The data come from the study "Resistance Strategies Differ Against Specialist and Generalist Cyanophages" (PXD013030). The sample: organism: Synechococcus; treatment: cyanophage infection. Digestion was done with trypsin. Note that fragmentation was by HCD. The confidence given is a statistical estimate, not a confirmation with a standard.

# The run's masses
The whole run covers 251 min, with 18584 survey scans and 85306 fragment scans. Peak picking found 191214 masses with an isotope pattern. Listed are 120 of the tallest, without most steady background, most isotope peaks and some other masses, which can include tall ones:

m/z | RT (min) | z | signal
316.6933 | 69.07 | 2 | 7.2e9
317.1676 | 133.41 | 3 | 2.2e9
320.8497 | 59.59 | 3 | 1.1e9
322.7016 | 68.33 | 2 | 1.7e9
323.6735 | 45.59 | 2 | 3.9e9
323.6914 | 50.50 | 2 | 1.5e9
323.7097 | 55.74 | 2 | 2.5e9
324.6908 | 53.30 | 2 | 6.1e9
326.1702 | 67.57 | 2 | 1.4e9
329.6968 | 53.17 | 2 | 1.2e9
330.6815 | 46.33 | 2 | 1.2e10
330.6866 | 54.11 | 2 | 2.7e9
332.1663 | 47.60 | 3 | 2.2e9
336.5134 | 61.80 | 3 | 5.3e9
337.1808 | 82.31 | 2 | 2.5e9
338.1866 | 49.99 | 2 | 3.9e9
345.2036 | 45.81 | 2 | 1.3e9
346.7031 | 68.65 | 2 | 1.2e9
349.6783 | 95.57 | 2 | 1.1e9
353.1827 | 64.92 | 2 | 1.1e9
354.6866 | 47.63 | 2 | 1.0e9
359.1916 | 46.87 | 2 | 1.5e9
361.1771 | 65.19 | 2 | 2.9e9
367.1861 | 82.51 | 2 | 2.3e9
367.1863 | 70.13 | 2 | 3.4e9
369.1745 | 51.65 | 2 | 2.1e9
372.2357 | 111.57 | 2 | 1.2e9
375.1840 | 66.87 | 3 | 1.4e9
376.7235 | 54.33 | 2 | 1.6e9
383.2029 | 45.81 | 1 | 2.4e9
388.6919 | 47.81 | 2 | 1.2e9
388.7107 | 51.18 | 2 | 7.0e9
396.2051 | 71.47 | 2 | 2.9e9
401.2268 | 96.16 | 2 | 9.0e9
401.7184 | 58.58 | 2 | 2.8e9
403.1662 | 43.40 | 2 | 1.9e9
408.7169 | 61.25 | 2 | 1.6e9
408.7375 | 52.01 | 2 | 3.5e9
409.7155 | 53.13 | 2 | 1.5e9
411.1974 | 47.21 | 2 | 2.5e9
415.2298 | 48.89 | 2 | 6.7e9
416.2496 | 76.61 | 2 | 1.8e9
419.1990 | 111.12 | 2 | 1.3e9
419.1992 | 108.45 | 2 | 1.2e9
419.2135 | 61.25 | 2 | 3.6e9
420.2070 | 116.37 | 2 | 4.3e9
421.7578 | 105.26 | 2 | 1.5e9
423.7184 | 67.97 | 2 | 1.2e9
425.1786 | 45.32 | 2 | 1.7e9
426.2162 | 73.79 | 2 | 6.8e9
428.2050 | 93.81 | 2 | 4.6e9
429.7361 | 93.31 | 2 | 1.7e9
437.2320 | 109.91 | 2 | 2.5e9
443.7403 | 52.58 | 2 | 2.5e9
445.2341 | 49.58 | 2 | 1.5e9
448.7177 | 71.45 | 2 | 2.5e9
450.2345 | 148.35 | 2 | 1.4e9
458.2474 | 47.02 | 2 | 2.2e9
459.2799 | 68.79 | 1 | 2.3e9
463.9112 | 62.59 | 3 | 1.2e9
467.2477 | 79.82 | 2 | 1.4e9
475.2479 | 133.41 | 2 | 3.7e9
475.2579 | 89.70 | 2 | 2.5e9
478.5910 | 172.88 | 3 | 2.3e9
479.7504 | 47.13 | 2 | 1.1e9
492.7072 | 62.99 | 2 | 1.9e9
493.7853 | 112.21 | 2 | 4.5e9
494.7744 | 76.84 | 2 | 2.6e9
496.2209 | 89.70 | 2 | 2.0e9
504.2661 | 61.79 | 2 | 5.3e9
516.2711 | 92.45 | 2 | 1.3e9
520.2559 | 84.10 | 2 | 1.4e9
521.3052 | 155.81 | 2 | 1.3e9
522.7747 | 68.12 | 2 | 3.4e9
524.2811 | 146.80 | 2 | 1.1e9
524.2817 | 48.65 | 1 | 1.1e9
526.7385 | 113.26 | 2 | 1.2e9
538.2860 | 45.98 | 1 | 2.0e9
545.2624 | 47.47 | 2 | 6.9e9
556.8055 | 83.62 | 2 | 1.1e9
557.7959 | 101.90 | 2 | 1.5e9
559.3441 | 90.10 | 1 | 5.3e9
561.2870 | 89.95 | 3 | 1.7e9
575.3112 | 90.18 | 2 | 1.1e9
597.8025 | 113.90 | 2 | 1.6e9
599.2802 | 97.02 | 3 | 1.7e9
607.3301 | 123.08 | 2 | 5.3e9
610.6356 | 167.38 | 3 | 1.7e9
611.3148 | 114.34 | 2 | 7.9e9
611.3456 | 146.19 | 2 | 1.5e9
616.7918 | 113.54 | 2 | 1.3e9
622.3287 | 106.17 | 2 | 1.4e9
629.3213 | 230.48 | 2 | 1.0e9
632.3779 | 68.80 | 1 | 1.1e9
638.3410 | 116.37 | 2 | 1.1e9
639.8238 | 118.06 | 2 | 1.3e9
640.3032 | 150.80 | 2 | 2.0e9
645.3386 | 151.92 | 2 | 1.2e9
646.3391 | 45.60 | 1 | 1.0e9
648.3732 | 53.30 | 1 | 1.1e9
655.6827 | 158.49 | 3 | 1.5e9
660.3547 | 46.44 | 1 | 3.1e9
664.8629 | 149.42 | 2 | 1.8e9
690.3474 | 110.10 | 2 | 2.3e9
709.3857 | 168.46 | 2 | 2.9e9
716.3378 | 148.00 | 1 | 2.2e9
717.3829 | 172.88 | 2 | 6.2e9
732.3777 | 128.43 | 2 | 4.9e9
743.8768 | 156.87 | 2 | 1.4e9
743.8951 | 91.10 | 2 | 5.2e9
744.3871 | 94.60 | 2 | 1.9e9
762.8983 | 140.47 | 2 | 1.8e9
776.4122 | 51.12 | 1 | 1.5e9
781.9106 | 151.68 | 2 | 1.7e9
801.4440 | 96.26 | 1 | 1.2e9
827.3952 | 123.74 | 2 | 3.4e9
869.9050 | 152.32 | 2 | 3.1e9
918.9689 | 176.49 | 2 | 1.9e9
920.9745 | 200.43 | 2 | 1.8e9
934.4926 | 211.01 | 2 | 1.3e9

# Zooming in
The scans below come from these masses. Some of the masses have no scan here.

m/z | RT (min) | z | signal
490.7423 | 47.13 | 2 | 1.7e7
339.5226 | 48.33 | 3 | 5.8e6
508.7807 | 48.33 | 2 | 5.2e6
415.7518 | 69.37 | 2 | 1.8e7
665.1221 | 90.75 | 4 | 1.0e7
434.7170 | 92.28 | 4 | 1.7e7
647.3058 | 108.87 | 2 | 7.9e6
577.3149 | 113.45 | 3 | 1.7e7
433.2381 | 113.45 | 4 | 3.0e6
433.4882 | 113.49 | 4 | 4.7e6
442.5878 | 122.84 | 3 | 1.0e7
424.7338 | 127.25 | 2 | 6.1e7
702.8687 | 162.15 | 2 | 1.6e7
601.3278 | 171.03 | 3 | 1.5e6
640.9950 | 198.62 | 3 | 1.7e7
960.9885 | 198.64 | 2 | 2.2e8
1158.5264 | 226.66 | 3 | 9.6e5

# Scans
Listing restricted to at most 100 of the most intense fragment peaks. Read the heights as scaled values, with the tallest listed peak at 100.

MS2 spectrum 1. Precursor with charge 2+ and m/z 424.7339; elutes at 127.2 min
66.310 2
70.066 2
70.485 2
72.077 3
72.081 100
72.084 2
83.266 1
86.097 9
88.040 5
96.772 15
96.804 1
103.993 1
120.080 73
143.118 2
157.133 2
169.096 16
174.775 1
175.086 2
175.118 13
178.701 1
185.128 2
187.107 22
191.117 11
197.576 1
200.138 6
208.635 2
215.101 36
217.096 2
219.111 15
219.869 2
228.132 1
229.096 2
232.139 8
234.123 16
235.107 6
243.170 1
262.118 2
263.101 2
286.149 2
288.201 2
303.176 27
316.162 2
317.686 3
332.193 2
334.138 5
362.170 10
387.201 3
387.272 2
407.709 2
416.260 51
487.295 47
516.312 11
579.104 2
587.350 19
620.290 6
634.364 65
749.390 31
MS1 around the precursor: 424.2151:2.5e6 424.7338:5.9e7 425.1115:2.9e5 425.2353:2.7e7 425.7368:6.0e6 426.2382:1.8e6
ID: VDFALAGR (confident)
Fragment ions: imm. V = 72.081 | imm. F = 120.080 | y(6) = 634.364 | y(4) = 416.260 | y(5) = 487.295 | b(2) = 215.101 | y(7) = 749.390 | y(3) = 303.176 | a(2) = 187.107 | int FA = 219.111 | y(1) = 175.118 | int FA-CO = 191.117 | b(3) = 362.170 | imm. L/I = 86.097 | y(2) = 232.139 | int DF-CO = 235.107 | imm. D = 88.040 | int DFA = 334.138 | y(6)^2 = 317.686 | y(3)-NH3 = 286.149 | int DF = 263.101 | y(4)^2 = 208.635 | int AL-CO = 157.133 | int AL = 185.128 | int FAL = 332.193

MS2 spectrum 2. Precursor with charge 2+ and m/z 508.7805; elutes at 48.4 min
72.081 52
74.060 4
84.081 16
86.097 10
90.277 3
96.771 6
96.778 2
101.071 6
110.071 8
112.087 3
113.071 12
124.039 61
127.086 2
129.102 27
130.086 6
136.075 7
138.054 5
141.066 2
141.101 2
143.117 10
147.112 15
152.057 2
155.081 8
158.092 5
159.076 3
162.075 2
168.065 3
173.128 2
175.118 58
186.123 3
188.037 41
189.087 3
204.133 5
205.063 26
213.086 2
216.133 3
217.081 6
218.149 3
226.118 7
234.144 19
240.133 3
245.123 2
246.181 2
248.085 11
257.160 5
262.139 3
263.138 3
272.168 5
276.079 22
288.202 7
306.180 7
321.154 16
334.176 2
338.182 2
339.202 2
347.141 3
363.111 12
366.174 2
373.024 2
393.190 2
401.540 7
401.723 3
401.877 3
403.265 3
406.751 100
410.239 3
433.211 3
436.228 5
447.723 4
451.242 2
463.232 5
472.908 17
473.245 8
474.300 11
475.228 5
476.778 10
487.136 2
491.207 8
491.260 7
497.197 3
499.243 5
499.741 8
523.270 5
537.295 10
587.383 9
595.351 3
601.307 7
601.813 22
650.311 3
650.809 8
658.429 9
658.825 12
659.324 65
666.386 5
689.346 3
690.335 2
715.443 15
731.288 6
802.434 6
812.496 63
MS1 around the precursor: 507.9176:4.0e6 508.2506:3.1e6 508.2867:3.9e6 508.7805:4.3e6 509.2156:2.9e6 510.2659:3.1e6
ID: GM[+15.9949]PGAIAK[+57.0215]AK (probable)
Fragment ions: y(8)^2 = 406.751 | y(8) = 812.496 | y(1)-H2O = 129.102 | b(2) = 205.063 | imm. K-NH3 = 84.081 | y(7) = 715.443 | y(1) = 147.112 | y(4) = 474.300 | precursor-CH4SO^2 = 476.778 | imm. L/I = 86.097 | y(5) = 587.383 | int PGA = 226.118 | y(1)-NH3 = 130.086 | y(3) = 403.265 | y(2) = 218.149 | int PGAIA = 410.239 | int PGAIAK[+57.0215] = 595.351 | int PGAI = 339.202 | b(5)-CH4SO = 366.174 | b(2)-CH4SO = 141.066

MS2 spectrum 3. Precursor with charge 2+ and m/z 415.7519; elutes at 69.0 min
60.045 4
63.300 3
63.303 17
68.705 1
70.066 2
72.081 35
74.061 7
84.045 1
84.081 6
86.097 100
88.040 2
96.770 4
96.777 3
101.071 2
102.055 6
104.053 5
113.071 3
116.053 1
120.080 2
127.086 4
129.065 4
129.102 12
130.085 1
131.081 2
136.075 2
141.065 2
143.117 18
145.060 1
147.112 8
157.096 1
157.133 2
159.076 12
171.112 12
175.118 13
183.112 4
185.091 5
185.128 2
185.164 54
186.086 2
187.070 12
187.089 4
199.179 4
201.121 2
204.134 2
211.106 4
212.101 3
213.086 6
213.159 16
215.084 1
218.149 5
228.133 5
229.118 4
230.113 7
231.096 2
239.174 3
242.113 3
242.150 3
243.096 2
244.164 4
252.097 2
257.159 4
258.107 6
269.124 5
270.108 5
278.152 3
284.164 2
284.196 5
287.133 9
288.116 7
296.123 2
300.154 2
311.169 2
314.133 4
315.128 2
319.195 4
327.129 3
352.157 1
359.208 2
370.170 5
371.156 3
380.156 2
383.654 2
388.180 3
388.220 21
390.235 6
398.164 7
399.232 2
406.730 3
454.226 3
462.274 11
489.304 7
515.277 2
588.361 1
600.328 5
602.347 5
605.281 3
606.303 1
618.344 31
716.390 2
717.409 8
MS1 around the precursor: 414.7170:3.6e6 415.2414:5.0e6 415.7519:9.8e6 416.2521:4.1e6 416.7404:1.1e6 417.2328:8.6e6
ID: LVEVATAK (confident)
Fragment ions: imm. L/I = 86.097 | a(2) = 185.164 | imm. V = 72.081 | y(6) = 618.344 | int VA-CO = 143.117 | b(2) = 213.159 | y(1)-H2O = 129.102 | int VA = 171.112 | y(1) = 147.112 | y(7) = 717.409 | imm. T = 74.061 | y(5) = 489.304 | y(4) = 390.235 | imm. K-NH3 = 84.081 | imm. E = 102.055 | y(6)-H2O = 600.328 | y(2) = 218.149 | y(3) = 319.195 | int VE-H2O = 211.106 | int VE = 229.118 | y(7)^2 = 359.208 | int EVA = 300.154 | y(2)-NH3 = 201.121 | imm. E-H2O = 84.045 | y(1)-NH3 = 130.085

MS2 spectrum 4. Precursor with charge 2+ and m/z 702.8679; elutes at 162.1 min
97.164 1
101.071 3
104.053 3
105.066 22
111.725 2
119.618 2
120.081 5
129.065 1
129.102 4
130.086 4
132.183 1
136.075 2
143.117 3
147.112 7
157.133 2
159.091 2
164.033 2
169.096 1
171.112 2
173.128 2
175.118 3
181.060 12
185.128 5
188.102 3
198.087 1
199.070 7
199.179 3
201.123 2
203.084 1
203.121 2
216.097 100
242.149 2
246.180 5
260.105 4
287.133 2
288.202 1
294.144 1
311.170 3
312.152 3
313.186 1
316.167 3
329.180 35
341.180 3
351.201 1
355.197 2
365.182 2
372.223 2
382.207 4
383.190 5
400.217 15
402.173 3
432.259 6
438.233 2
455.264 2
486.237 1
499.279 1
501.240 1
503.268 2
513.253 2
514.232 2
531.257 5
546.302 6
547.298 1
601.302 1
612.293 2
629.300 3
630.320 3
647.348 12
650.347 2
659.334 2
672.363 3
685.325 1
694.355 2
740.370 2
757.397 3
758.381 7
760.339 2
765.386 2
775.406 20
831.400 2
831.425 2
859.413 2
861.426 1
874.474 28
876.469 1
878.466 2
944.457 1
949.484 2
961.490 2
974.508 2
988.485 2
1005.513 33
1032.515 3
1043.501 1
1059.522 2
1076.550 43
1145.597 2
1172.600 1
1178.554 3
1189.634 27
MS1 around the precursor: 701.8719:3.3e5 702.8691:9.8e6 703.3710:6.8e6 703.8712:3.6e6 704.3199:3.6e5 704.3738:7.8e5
ID: SQLAMVQTNWVK (confident)
Fragment ions: b(2) = 216.097 | y(9) = 1076.550 | b(3) = 329.180 | y(8) = 1005.513 | y(7) = 874.474 | y(10) = 1189.634 | y(6) = 775.406 | b(4) = 400.217 | y(5) = 647.348 | b(2)-NH3 = 199.070 | b(7) = 758.381 | y(1) = 147.112 | y(4) = 546.302 | y(3) = 432.259 | b(5) = 531.257 | b(4)-NH3 = 383.190 | y(2) = 246.180 | int LA = 185.128 | y(1)-NH3 = 130.086 | b(4)-H2O = 382.207 | y(1)-H2O = 129.102 | b(6) = 630.320 | a(2) = 188.102 | imm. M = 104.053 | imm. Q = 101.071 | b(3)-NH3 = 312.152 | y(6)-H2O = 757.397 | int TNW = 402.173 | int LAM = 316.167 | b(3)-H2O = 311.170 | precursor-NH3^2 = 694.355 | imm. W = 159.091 | int LA-CO = 157.133 | y(8)-NH3 = 988.485 | a(4) = 372.223 | y(11)-H2O^2 = 650.347 | b(5)-NH3 = 514.232 | y(9)-NH3 = 1059.522 | int QL = 242.149 | b(7)-H2O = 740.370 | y(10)-NH3 = 1172.600 | int AM = 203.084 | b(2)-H2O = 198.087 | int TNWV = 501.240 | int QLA = 313.186

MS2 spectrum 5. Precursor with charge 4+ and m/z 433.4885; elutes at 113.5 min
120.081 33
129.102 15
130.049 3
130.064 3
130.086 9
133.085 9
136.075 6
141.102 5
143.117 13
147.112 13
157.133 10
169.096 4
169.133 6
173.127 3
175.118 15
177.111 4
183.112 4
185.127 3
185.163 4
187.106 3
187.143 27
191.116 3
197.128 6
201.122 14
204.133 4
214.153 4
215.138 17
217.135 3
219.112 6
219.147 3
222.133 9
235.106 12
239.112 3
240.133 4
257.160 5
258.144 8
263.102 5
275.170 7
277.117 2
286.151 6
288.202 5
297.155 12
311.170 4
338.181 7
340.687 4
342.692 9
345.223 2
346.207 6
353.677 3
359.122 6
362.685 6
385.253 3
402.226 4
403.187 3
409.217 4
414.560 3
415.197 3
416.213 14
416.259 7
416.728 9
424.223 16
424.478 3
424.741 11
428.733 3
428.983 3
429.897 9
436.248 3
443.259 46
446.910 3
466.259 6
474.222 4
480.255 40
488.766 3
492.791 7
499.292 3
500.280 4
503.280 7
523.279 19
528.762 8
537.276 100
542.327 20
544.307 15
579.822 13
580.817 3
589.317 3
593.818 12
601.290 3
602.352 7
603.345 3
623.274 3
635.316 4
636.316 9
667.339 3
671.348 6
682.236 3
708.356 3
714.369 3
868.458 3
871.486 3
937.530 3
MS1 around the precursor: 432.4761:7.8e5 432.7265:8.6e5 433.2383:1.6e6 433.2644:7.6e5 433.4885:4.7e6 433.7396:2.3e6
ID: RREEIFQNLTPAQK isolated at M+1 (confident)
Fragment ions: b(8)^2 = 537.276 | y(4) = 443.259 | b(7)^2 = 480.255 | imm. F = 120.081 | int LT-CO = 187.143 | int LT = 215.138 | y(5) = 544.307 | y(1)-H2O = 129.102 | y(1) = 147.112 | int PAQ = 297.155 | b(9)^2 = 593.818 | y(4)^2 = 222.133 | b(5)^2 = 342.692 | y(1)-NH3 = 130.086 | b(10)^3 = 429.897 | b(8)-NH3^2 = 528.762 | y(2)-NH3 = 258.144 | y(2) = 275.170 | y(3) = 346.207 | int LT-H2O = 197.128 | b(4)^2 = 286.151 | int PA-CO = 141.102 | y(2)-H2O = 257.160 | int PA = 169.096 | precursor-H2O^4 = 428.733 | precursor-NH3^4 = 428.983

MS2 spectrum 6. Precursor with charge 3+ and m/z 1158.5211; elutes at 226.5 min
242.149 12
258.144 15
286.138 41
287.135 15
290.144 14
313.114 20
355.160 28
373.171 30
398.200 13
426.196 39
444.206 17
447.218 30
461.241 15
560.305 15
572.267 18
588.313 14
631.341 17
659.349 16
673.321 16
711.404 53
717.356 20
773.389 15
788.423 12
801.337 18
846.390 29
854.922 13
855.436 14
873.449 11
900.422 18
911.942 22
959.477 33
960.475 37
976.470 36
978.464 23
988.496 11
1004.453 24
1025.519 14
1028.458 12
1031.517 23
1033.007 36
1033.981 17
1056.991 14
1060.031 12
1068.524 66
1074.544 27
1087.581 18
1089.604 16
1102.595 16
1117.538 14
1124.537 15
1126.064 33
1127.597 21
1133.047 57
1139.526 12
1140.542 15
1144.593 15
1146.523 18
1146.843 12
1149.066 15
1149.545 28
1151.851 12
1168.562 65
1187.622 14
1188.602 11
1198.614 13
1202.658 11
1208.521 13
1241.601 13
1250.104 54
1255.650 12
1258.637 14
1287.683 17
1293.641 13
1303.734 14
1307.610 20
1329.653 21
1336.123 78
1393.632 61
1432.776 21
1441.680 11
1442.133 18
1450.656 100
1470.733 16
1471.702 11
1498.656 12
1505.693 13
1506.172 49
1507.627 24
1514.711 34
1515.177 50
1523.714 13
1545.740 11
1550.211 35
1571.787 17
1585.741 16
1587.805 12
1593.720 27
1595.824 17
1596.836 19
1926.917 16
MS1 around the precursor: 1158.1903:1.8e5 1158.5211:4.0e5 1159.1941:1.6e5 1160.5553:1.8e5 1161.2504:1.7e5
ID: DGLSAQNDGDYAEALENYEESLKLEENAIDR isolated at M+2 (confident)
Fragment ions: y(25)^2 = 1450.656 | y(23)^2 = 1336.123 | y(18)^2 = 1068.524 | y(20)^2 = 1168.562 | y(24)^2 = 1393.632 | y(19)^2 = 1133.047 | y(21)^2 = 1250.104 | y(26)-NH3^2 = 1506.172 | b(3) = 286.138 | b(5)-H2O = 426.196 | y(8) M+1 = 960.475 | y(16)^2 = 976.470 | y(17)^2 = 1033.007 | y(27)^2 = 1550.211 | y(8) = 959.477 | b(4) = 373.171 | y(7) = 846.390 | b(4)-H2O = 355.160 | y(28)^2 = 1593.720 | y(15)^2 = 911.942 | y(6) = 717.356 | y(22)^2 = 1307.610 | y(25)-NH3^2 = 1442.133 | b(8) = 801.337 | y(9) = 1087.581 | b(6) = 572.267 | b(5) = 444.206 | y(11) = 1287.683 | y(13)^2 = 773.389 | int SAQ = 287.135 | a(3) = 258.144 | y(19)-NH3^2 = 1124.537 | y(5) = 588.313 | y(2) = 290.144 | y(14)^2 = 854.922 | y(26)-H2O^2 = 1505.693 | precursor-H2O^3 = 1151.851

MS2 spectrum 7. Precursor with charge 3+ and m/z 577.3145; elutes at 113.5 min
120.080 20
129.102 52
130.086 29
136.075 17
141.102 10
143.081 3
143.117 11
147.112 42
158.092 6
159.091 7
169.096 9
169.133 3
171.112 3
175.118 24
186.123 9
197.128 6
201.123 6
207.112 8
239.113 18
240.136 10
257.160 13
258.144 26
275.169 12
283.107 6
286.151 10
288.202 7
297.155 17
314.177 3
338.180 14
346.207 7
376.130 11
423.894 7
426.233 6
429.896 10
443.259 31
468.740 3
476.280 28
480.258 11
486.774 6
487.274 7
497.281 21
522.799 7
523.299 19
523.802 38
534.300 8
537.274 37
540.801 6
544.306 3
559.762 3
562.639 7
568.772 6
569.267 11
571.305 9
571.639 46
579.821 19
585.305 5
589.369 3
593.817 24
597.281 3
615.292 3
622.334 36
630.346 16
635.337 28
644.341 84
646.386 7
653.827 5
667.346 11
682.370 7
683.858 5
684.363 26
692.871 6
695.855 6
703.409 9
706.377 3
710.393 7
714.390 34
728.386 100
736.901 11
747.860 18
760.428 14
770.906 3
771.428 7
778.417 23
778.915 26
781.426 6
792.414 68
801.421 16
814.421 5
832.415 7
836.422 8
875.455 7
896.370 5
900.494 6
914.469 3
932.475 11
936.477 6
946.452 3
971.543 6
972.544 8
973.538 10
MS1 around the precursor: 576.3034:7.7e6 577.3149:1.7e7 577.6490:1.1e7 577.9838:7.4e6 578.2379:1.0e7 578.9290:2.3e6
ID: RREEIFQNLTPAQK (confident)
Fragment ions: b(12)^2 = 728.386 | b(10)^2 = 644.341 | b(13)^2 = 792.414 | y(1)-H2O = 129.102 | precursor-NH3^3 = 571.639 | y(1) = 147.112 | b(8)^2 = 537.274 | y(4) = 443.259 | y(1)-NH3 = 130.086 | b(10)-H2O^2 = 635.337 | y(2)-NH3 = 258.144 | y(13)-H2O^2 M+1 = 778.915 | b(9)^2 = 593.817 | y(13)-H2O^2 = 778.417 | imm. F = 120.080 | int PAQ = 297.155 | y(2)-H2O = 257.160 | y(2) = 275.169 | b(5)-NH3 = 667.346 | b(7)^2 = 480.258 | int PA-CO = 141.102 | b(4)^2 = 286.151 | int PA = 169.096 | y(7) = 771.428 | y(3) = 346.207 | b(11)^2 = 692.871 | y(4)-NH3 = 426.233 | b(6)-NH3 = 814.421 | b(9)-NH3^2 = 585.305 | b(11)-H2O^2 = 683.858 | y(5) = 544.306

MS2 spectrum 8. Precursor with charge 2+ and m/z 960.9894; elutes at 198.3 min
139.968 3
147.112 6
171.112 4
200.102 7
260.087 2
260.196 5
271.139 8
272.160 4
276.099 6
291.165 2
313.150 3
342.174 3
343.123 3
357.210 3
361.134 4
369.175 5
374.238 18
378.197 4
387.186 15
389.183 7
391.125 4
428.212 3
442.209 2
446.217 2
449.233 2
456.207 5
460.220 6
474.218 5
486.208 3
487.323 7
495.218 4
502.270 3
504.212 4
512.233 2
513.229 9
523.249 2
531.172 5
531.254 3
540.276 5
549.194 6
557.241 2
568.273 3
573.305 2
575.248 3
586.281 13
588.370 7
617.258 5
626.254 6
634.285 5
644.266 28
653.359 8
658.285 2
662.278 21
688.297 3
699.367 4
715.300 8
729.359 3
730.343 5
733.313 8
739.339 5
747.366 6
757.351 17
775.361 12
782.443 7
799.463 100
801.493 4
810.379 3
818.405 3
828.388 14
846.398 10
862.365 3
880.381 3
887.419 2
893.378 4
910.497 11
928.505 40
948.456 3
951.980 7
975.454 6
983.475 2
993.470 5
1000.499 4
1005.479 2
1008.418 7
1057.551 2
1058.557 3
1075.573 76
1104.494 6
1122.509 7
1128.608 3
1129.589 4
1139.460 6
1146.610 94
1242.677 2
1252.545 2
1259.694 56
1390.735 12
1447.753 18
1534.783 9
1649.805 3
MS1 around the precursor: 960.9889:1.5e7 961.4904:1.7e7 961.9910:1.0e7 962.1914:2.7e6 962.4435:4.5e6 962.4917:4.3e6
ID: no peptide assigned

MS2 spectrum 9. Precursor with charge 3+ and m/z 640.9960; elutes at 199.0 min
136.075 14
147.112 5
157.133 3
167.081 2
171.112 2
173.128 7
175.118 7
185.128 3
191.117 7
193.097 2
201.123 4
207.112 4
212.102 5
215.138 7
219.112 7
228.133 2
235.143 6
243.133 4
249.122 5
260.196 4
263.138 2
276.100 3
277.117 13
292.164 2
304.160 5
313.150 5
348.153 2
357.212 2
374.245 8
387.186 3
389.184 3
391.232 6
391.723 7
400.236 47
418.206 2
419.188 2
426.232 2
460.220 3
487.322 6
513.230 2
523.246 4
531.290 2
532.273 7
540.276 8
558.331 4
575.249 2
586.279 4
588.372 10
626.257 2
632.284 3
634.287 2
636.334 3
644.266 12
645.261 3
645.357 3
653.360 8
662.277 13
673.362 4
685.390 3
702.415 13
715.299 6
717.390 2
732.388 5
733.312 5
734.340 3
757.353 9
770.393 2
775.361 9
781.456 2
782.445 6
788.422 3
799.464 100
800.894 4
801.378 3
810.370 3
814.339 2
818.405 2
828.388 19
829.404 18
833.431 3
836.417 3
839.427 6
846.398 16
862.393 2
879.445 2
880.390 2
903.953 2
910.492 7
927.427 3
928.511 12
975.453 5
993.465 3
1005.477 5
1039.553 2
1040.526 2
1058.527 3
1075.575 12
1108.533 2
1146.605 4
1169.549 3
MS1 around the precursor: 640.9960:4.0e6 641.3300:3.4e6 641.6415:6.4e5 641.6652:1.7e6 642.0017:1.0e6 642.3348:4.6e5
ID: unknown

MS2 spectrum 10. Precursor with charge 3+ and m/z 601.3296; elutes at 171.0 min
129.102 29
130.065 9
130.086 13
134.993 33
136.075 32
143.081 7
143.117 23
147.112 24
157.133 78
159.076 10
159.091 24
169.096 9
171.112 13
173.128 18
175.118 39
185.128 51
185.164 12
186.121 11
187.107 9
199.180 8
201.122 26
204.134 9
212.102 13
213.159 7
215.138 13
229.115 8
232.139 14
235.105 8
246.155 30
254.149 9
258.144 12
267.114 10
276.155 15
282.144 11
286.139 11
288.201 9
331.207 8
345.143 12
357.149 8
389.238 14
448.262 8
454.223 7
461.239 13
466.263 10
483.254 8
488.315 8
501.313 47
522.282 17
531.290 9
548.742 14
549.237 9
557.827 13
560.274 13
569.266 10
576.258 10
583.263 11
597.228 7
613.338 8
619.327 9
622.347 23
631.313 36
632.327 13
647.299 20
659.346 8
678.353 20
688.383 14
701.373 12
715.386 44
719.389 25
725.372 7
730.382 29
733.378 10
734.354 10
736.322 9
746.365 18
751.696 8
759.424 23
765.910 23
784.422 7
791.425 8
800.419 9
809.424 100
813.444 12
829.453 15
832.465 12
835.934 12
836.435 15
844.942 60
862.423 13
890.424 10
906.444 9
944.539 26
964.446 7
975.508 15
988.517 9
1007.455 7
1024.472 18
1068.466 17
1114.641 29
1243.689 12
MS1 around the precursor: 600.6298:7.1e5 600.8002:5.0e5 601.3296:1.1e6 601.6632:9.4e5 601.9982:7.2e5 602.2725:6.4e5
ID: IASTWEGIK[+57.0215]AAEVLEK (probable)
Fragment ions: y(14)^2 = 809.424 | a(2) = 157.133 | y(15)^2 = 844.942 | b(2) = 185.128 | y(12)^2 = 715.386 | y(1)-H2O = 129.102 | y(10) = 1114.641 | y(8) = 944.539 | int EV-CO = 201.122 | y(1) = 147.112 | imm. W = 159.091 | y(11)^2 = 622.347 | int GI-CO = 143.117 | y(13)^2 = 765.910 | y(7) = 759.424 | b(9)^2 = 522.282 | y(15)-NH3^2 = 836.435 | y(2) = 276.155 | y(6) = 688.383 | y(3) = 389.238 | int GI = 171.112 | y(1)-NH3 = 130.086 | y(10)^2 = 557.827 | y(2)-H2O = 258.144 | y(15)-H2O^2 = 835.934 | y(11) = 1243.689 | int VL-CO = 185.164 | y(3)-H2O^2 = 186.121 | int AS = 159.076 | b(3)-H2O = 254.149 | y(14)-H2O^2 = 800.419 | int EV = 229.115 | y(11)-H2O^2 = 613.338 | int VL = 213.159 | int AA = 143.081

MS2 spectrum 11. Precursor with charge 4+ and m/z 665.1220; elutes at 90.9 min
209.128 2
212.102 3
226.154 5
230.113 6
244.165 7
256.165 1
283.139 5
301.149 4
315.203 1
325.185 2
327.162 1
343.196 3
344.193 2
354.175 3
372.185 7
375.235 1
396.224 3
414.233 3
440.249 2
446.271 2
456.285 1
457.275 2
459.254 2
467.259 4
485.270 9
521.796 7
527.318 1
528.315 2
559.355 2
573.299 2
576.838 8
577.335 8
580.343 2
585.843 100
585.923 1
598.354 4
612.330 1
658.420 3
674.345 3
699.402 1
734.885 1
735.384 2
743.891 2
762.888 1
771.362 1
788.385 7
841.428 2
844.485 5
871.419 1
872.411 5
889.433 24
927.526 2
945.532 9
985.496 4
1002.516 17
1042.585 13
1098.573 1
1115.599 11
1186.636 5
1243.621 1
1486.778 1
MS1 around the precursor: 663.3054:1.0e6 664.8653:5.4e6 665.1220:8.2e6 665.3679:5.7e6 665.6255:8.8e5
ID: no peptide assigned

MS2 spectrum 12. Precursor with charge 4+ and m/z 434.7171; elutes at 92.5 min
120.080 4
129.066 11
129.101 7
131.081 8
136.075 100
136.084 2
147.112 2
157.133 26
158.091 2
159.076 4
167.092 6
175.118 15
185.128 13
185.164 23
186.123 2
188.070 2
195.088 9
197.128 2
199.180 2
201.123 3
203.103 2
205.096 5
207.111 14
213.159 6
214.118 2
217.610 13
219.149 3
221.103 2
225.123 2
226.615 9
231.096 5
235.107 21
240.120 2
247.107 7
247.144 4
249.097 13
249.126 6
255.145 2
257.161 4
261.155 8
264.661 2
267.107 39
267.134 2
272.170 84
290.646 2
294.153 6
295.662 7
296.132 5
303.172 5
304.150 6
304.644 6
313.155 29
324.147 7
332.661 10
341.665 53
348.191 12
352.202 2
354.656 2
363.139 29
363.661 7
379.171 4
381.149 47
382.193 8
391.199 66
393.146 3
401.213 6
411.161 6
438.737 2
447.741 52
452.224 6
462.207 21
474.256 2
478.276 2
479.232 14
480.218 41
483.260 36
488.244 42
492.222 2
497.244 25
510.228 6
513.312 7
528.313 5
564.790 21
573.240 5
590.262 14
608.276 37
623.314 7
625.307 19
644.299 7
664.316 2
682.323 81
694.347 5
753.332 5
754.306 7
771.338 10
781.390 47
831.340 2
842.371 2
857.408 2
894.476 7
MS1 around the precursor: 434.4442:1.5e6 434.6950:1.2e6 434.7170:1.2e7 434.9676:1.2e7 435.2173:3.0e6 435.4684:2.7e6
ID: EHNVQYAIVGHSEPR (confident)
Fragment ions: imm. Y = 136.075 | y(2) = 272.170 | y(6) = 682.323 | y(7)^2 = 391.199 | y(6)^2 = 341.665 | y(8)^2 = 447.741 | b(3) = 381.149 | y(7) = 781.390 | y(4) = 488.244 | b(4) = 480.218 | b(2) = 267.107 | b(5) = 608.276 | y(9)^2 = 483.260 | b(3)-H2O = 363.139 | y(5)^2 = 313.155 | int AI-CO = 157.133 | int IV-CO = 185.164 | int YA = 235.107 | b(4)-H2O = 462.207 | y(10)^2 = 564.790 | y(5) = 625.307 | y(1) = 175.118 | int YA-CO = 207.111 | int HNVQ = 479.232 | b(5)-H2O = 590.262 | b(2)-H2O = 249.097 | int AI = 185.128 | int YAI = 348.191 | b(6) = 771.338 | y(6)-H2O^2 = 332.661 | int GH = 195.088 | y(7)-H2O^2 = 382.193 | y(8) = 894.476 | b(6)-NH3 = 754.306 | int GH-CO = 167.092 | b(5)^2 = 304.644 | y(5)-H2O^2 = 304.150 | y(3) = 401.213 | a(4) = 452.224 | int VGH = 294.153 | int GHSE = 411.161 | int IV = 213.159 | b(5)-NH3^2 = 296.132 | b(6)-H2O = 753.332 | y(2)-NH3 = 255.145 | int NV = 214.118 | b(7) = 842.371 | y(9)-H2O^2 = 474.256 | y(8)-H2O^2 = 438.737 | y(6)-H2O = 664.316 | y(1)-NH3 = 158.091 | int NV-CO = 186.123

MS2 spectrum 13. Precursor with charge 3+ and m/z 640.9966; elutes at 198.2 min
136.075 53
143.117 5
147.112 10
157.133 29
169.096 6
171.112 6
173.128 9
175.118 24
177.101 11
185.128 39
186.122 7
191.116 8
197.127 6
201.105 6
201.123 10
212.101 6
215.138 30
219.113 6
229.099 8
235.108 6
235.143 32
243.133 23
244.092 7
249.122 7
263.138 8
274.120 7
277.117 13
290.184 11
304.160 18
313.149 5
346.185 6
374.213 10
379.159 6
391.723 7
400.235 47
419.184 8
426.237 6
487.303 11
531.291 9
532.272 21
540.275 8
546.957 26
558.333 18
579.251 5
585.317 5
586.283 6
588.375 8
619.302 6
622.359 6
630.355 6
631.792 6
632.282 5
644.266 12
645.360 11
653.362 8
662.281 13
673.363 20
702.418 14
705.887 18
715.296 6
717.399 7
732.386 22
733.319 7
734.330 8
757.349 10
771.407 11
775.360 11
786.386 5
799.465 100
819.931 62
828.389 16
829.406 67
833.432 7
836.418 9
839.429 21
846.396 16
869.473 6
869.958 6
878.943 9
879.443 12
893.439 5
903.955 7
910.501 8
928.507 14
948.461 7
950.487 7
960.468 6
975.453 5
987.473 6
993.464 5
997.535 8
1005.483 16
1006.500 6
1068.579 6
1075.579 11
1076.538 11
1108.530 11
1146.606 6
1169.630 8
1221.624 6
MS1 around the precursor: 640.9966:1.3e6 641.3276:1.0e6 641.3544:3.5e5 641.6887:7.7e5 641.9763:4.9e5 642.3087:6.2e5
ID: no reliable match

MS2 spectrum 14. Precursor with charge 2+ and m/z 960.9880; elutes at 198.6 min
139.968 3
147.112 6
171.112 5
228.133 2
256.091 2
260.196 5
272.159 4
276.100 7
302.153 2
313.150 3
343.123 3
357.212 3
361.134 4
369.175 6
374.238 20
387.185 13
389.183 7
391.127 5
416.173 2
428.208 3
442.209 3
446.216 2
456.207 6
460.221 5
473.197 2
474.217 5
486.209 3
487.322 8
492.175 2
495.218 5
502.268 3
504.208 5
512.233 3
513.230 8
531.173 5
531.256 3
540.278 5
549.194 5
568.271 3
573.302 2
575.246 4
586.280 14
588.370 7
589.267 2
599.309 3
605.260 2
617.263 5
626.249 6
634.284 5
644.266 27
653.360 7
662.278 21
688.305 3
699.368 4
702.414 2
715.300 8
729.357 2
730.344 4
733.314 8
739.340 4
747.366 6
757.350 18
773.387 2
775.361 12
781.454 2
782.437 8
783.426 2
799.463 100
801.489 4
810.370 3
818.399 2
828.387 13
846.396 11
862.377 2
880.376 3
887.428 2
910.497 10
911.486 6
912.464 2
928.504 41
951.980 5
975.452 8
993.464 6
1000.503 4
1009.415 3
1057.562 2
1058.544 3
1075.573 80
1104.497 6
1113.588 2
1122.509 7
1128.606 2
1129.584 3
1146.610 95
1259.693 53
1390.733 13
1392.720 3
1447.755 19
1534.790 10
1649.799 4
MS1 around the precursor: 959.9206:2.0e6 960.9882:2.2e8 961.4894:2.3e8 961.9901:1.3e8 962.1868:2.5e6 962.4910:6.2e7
ID: no peptide assigned

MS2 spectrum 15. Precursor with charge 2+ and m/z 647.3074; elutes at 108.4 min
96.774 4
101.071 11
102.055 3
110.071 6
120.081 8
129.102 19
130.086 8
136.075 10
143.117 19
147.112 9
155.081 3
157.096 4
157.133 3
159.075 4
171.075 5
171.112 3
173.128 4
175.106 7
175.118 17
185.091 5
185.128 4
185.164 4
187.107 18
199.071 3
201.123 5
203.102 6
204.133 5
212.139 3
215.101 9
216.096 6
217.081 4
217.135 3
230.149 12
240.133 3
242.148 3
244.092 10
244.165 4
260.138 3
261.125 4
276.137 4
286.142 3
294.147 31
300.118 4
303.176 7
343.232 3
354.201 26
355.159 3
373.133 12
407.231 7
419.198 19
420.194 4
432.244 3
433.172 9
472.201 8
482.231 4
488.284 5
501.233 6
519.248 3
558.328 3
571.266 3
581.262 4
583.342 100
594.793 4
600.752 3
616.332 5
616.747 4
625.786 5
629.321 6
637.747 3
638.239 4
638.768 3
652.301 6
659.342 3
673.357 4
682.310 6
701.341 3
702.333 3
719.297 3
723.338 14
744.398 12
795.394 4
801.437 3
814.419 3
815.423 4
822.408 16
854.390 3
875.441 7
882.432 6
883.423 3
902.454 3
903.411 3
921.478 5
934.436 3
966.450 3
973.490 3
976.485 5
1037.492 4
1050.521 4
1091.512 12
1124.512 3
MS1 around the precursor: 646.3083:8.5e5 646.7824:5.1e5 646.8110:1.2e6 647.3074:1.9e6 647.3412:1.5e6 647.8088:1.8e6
ID: TTDTMQQALER (probable)
Fragment ions: y(1) = 175.118 | y(9) = 1091.512 | y(6) = 744.398 | imm. Q = 101.071 | y(7) = 875.441 | a(2) = 175.106 | b(2) = 203.102 | y(4) = 488.284 | y(8) = 976.485 | b(2)-H2O = 185.091 | b(3)-H2O = 300.118 | imm. E = 102.055

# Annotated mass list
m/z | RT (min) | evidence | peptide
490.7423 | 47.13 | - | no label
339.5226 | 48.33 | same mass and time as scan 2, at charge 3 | GM[+15.9949]PGAIAK[+57.0215]AK
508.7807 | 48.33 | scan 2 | GM[+15.9949]PGAIAK[+57.0215]AK
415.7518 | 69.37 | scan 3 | LVEVATAK
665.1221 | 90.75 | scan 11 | no label
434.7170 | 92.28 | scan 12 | EHNVQYAIVGHSEPR
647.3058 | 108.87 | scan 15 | TTDTMQQALER
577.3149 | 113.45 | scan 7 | RREEIFQNLTPAQK
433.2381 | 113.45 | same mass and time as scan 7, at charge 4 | RREEIFQNLTPAQK
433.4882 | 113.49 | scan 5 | RREEIFQNLTPAQK isolated at M+1
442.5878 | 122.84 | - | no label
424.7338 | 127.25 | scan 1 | VDFALAGR
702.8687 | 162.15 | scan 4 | SQLAMVQTNWVK
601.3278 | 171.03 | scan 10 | IASTWEGIK[+57.0215]AAEVLEK
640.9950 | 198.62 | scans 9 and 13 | no label
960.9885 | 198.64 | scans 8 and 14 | no label
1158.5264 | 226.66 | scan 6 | DGLSAQNDGDYAEALENYEESLKLEENAIDR isolated at M+2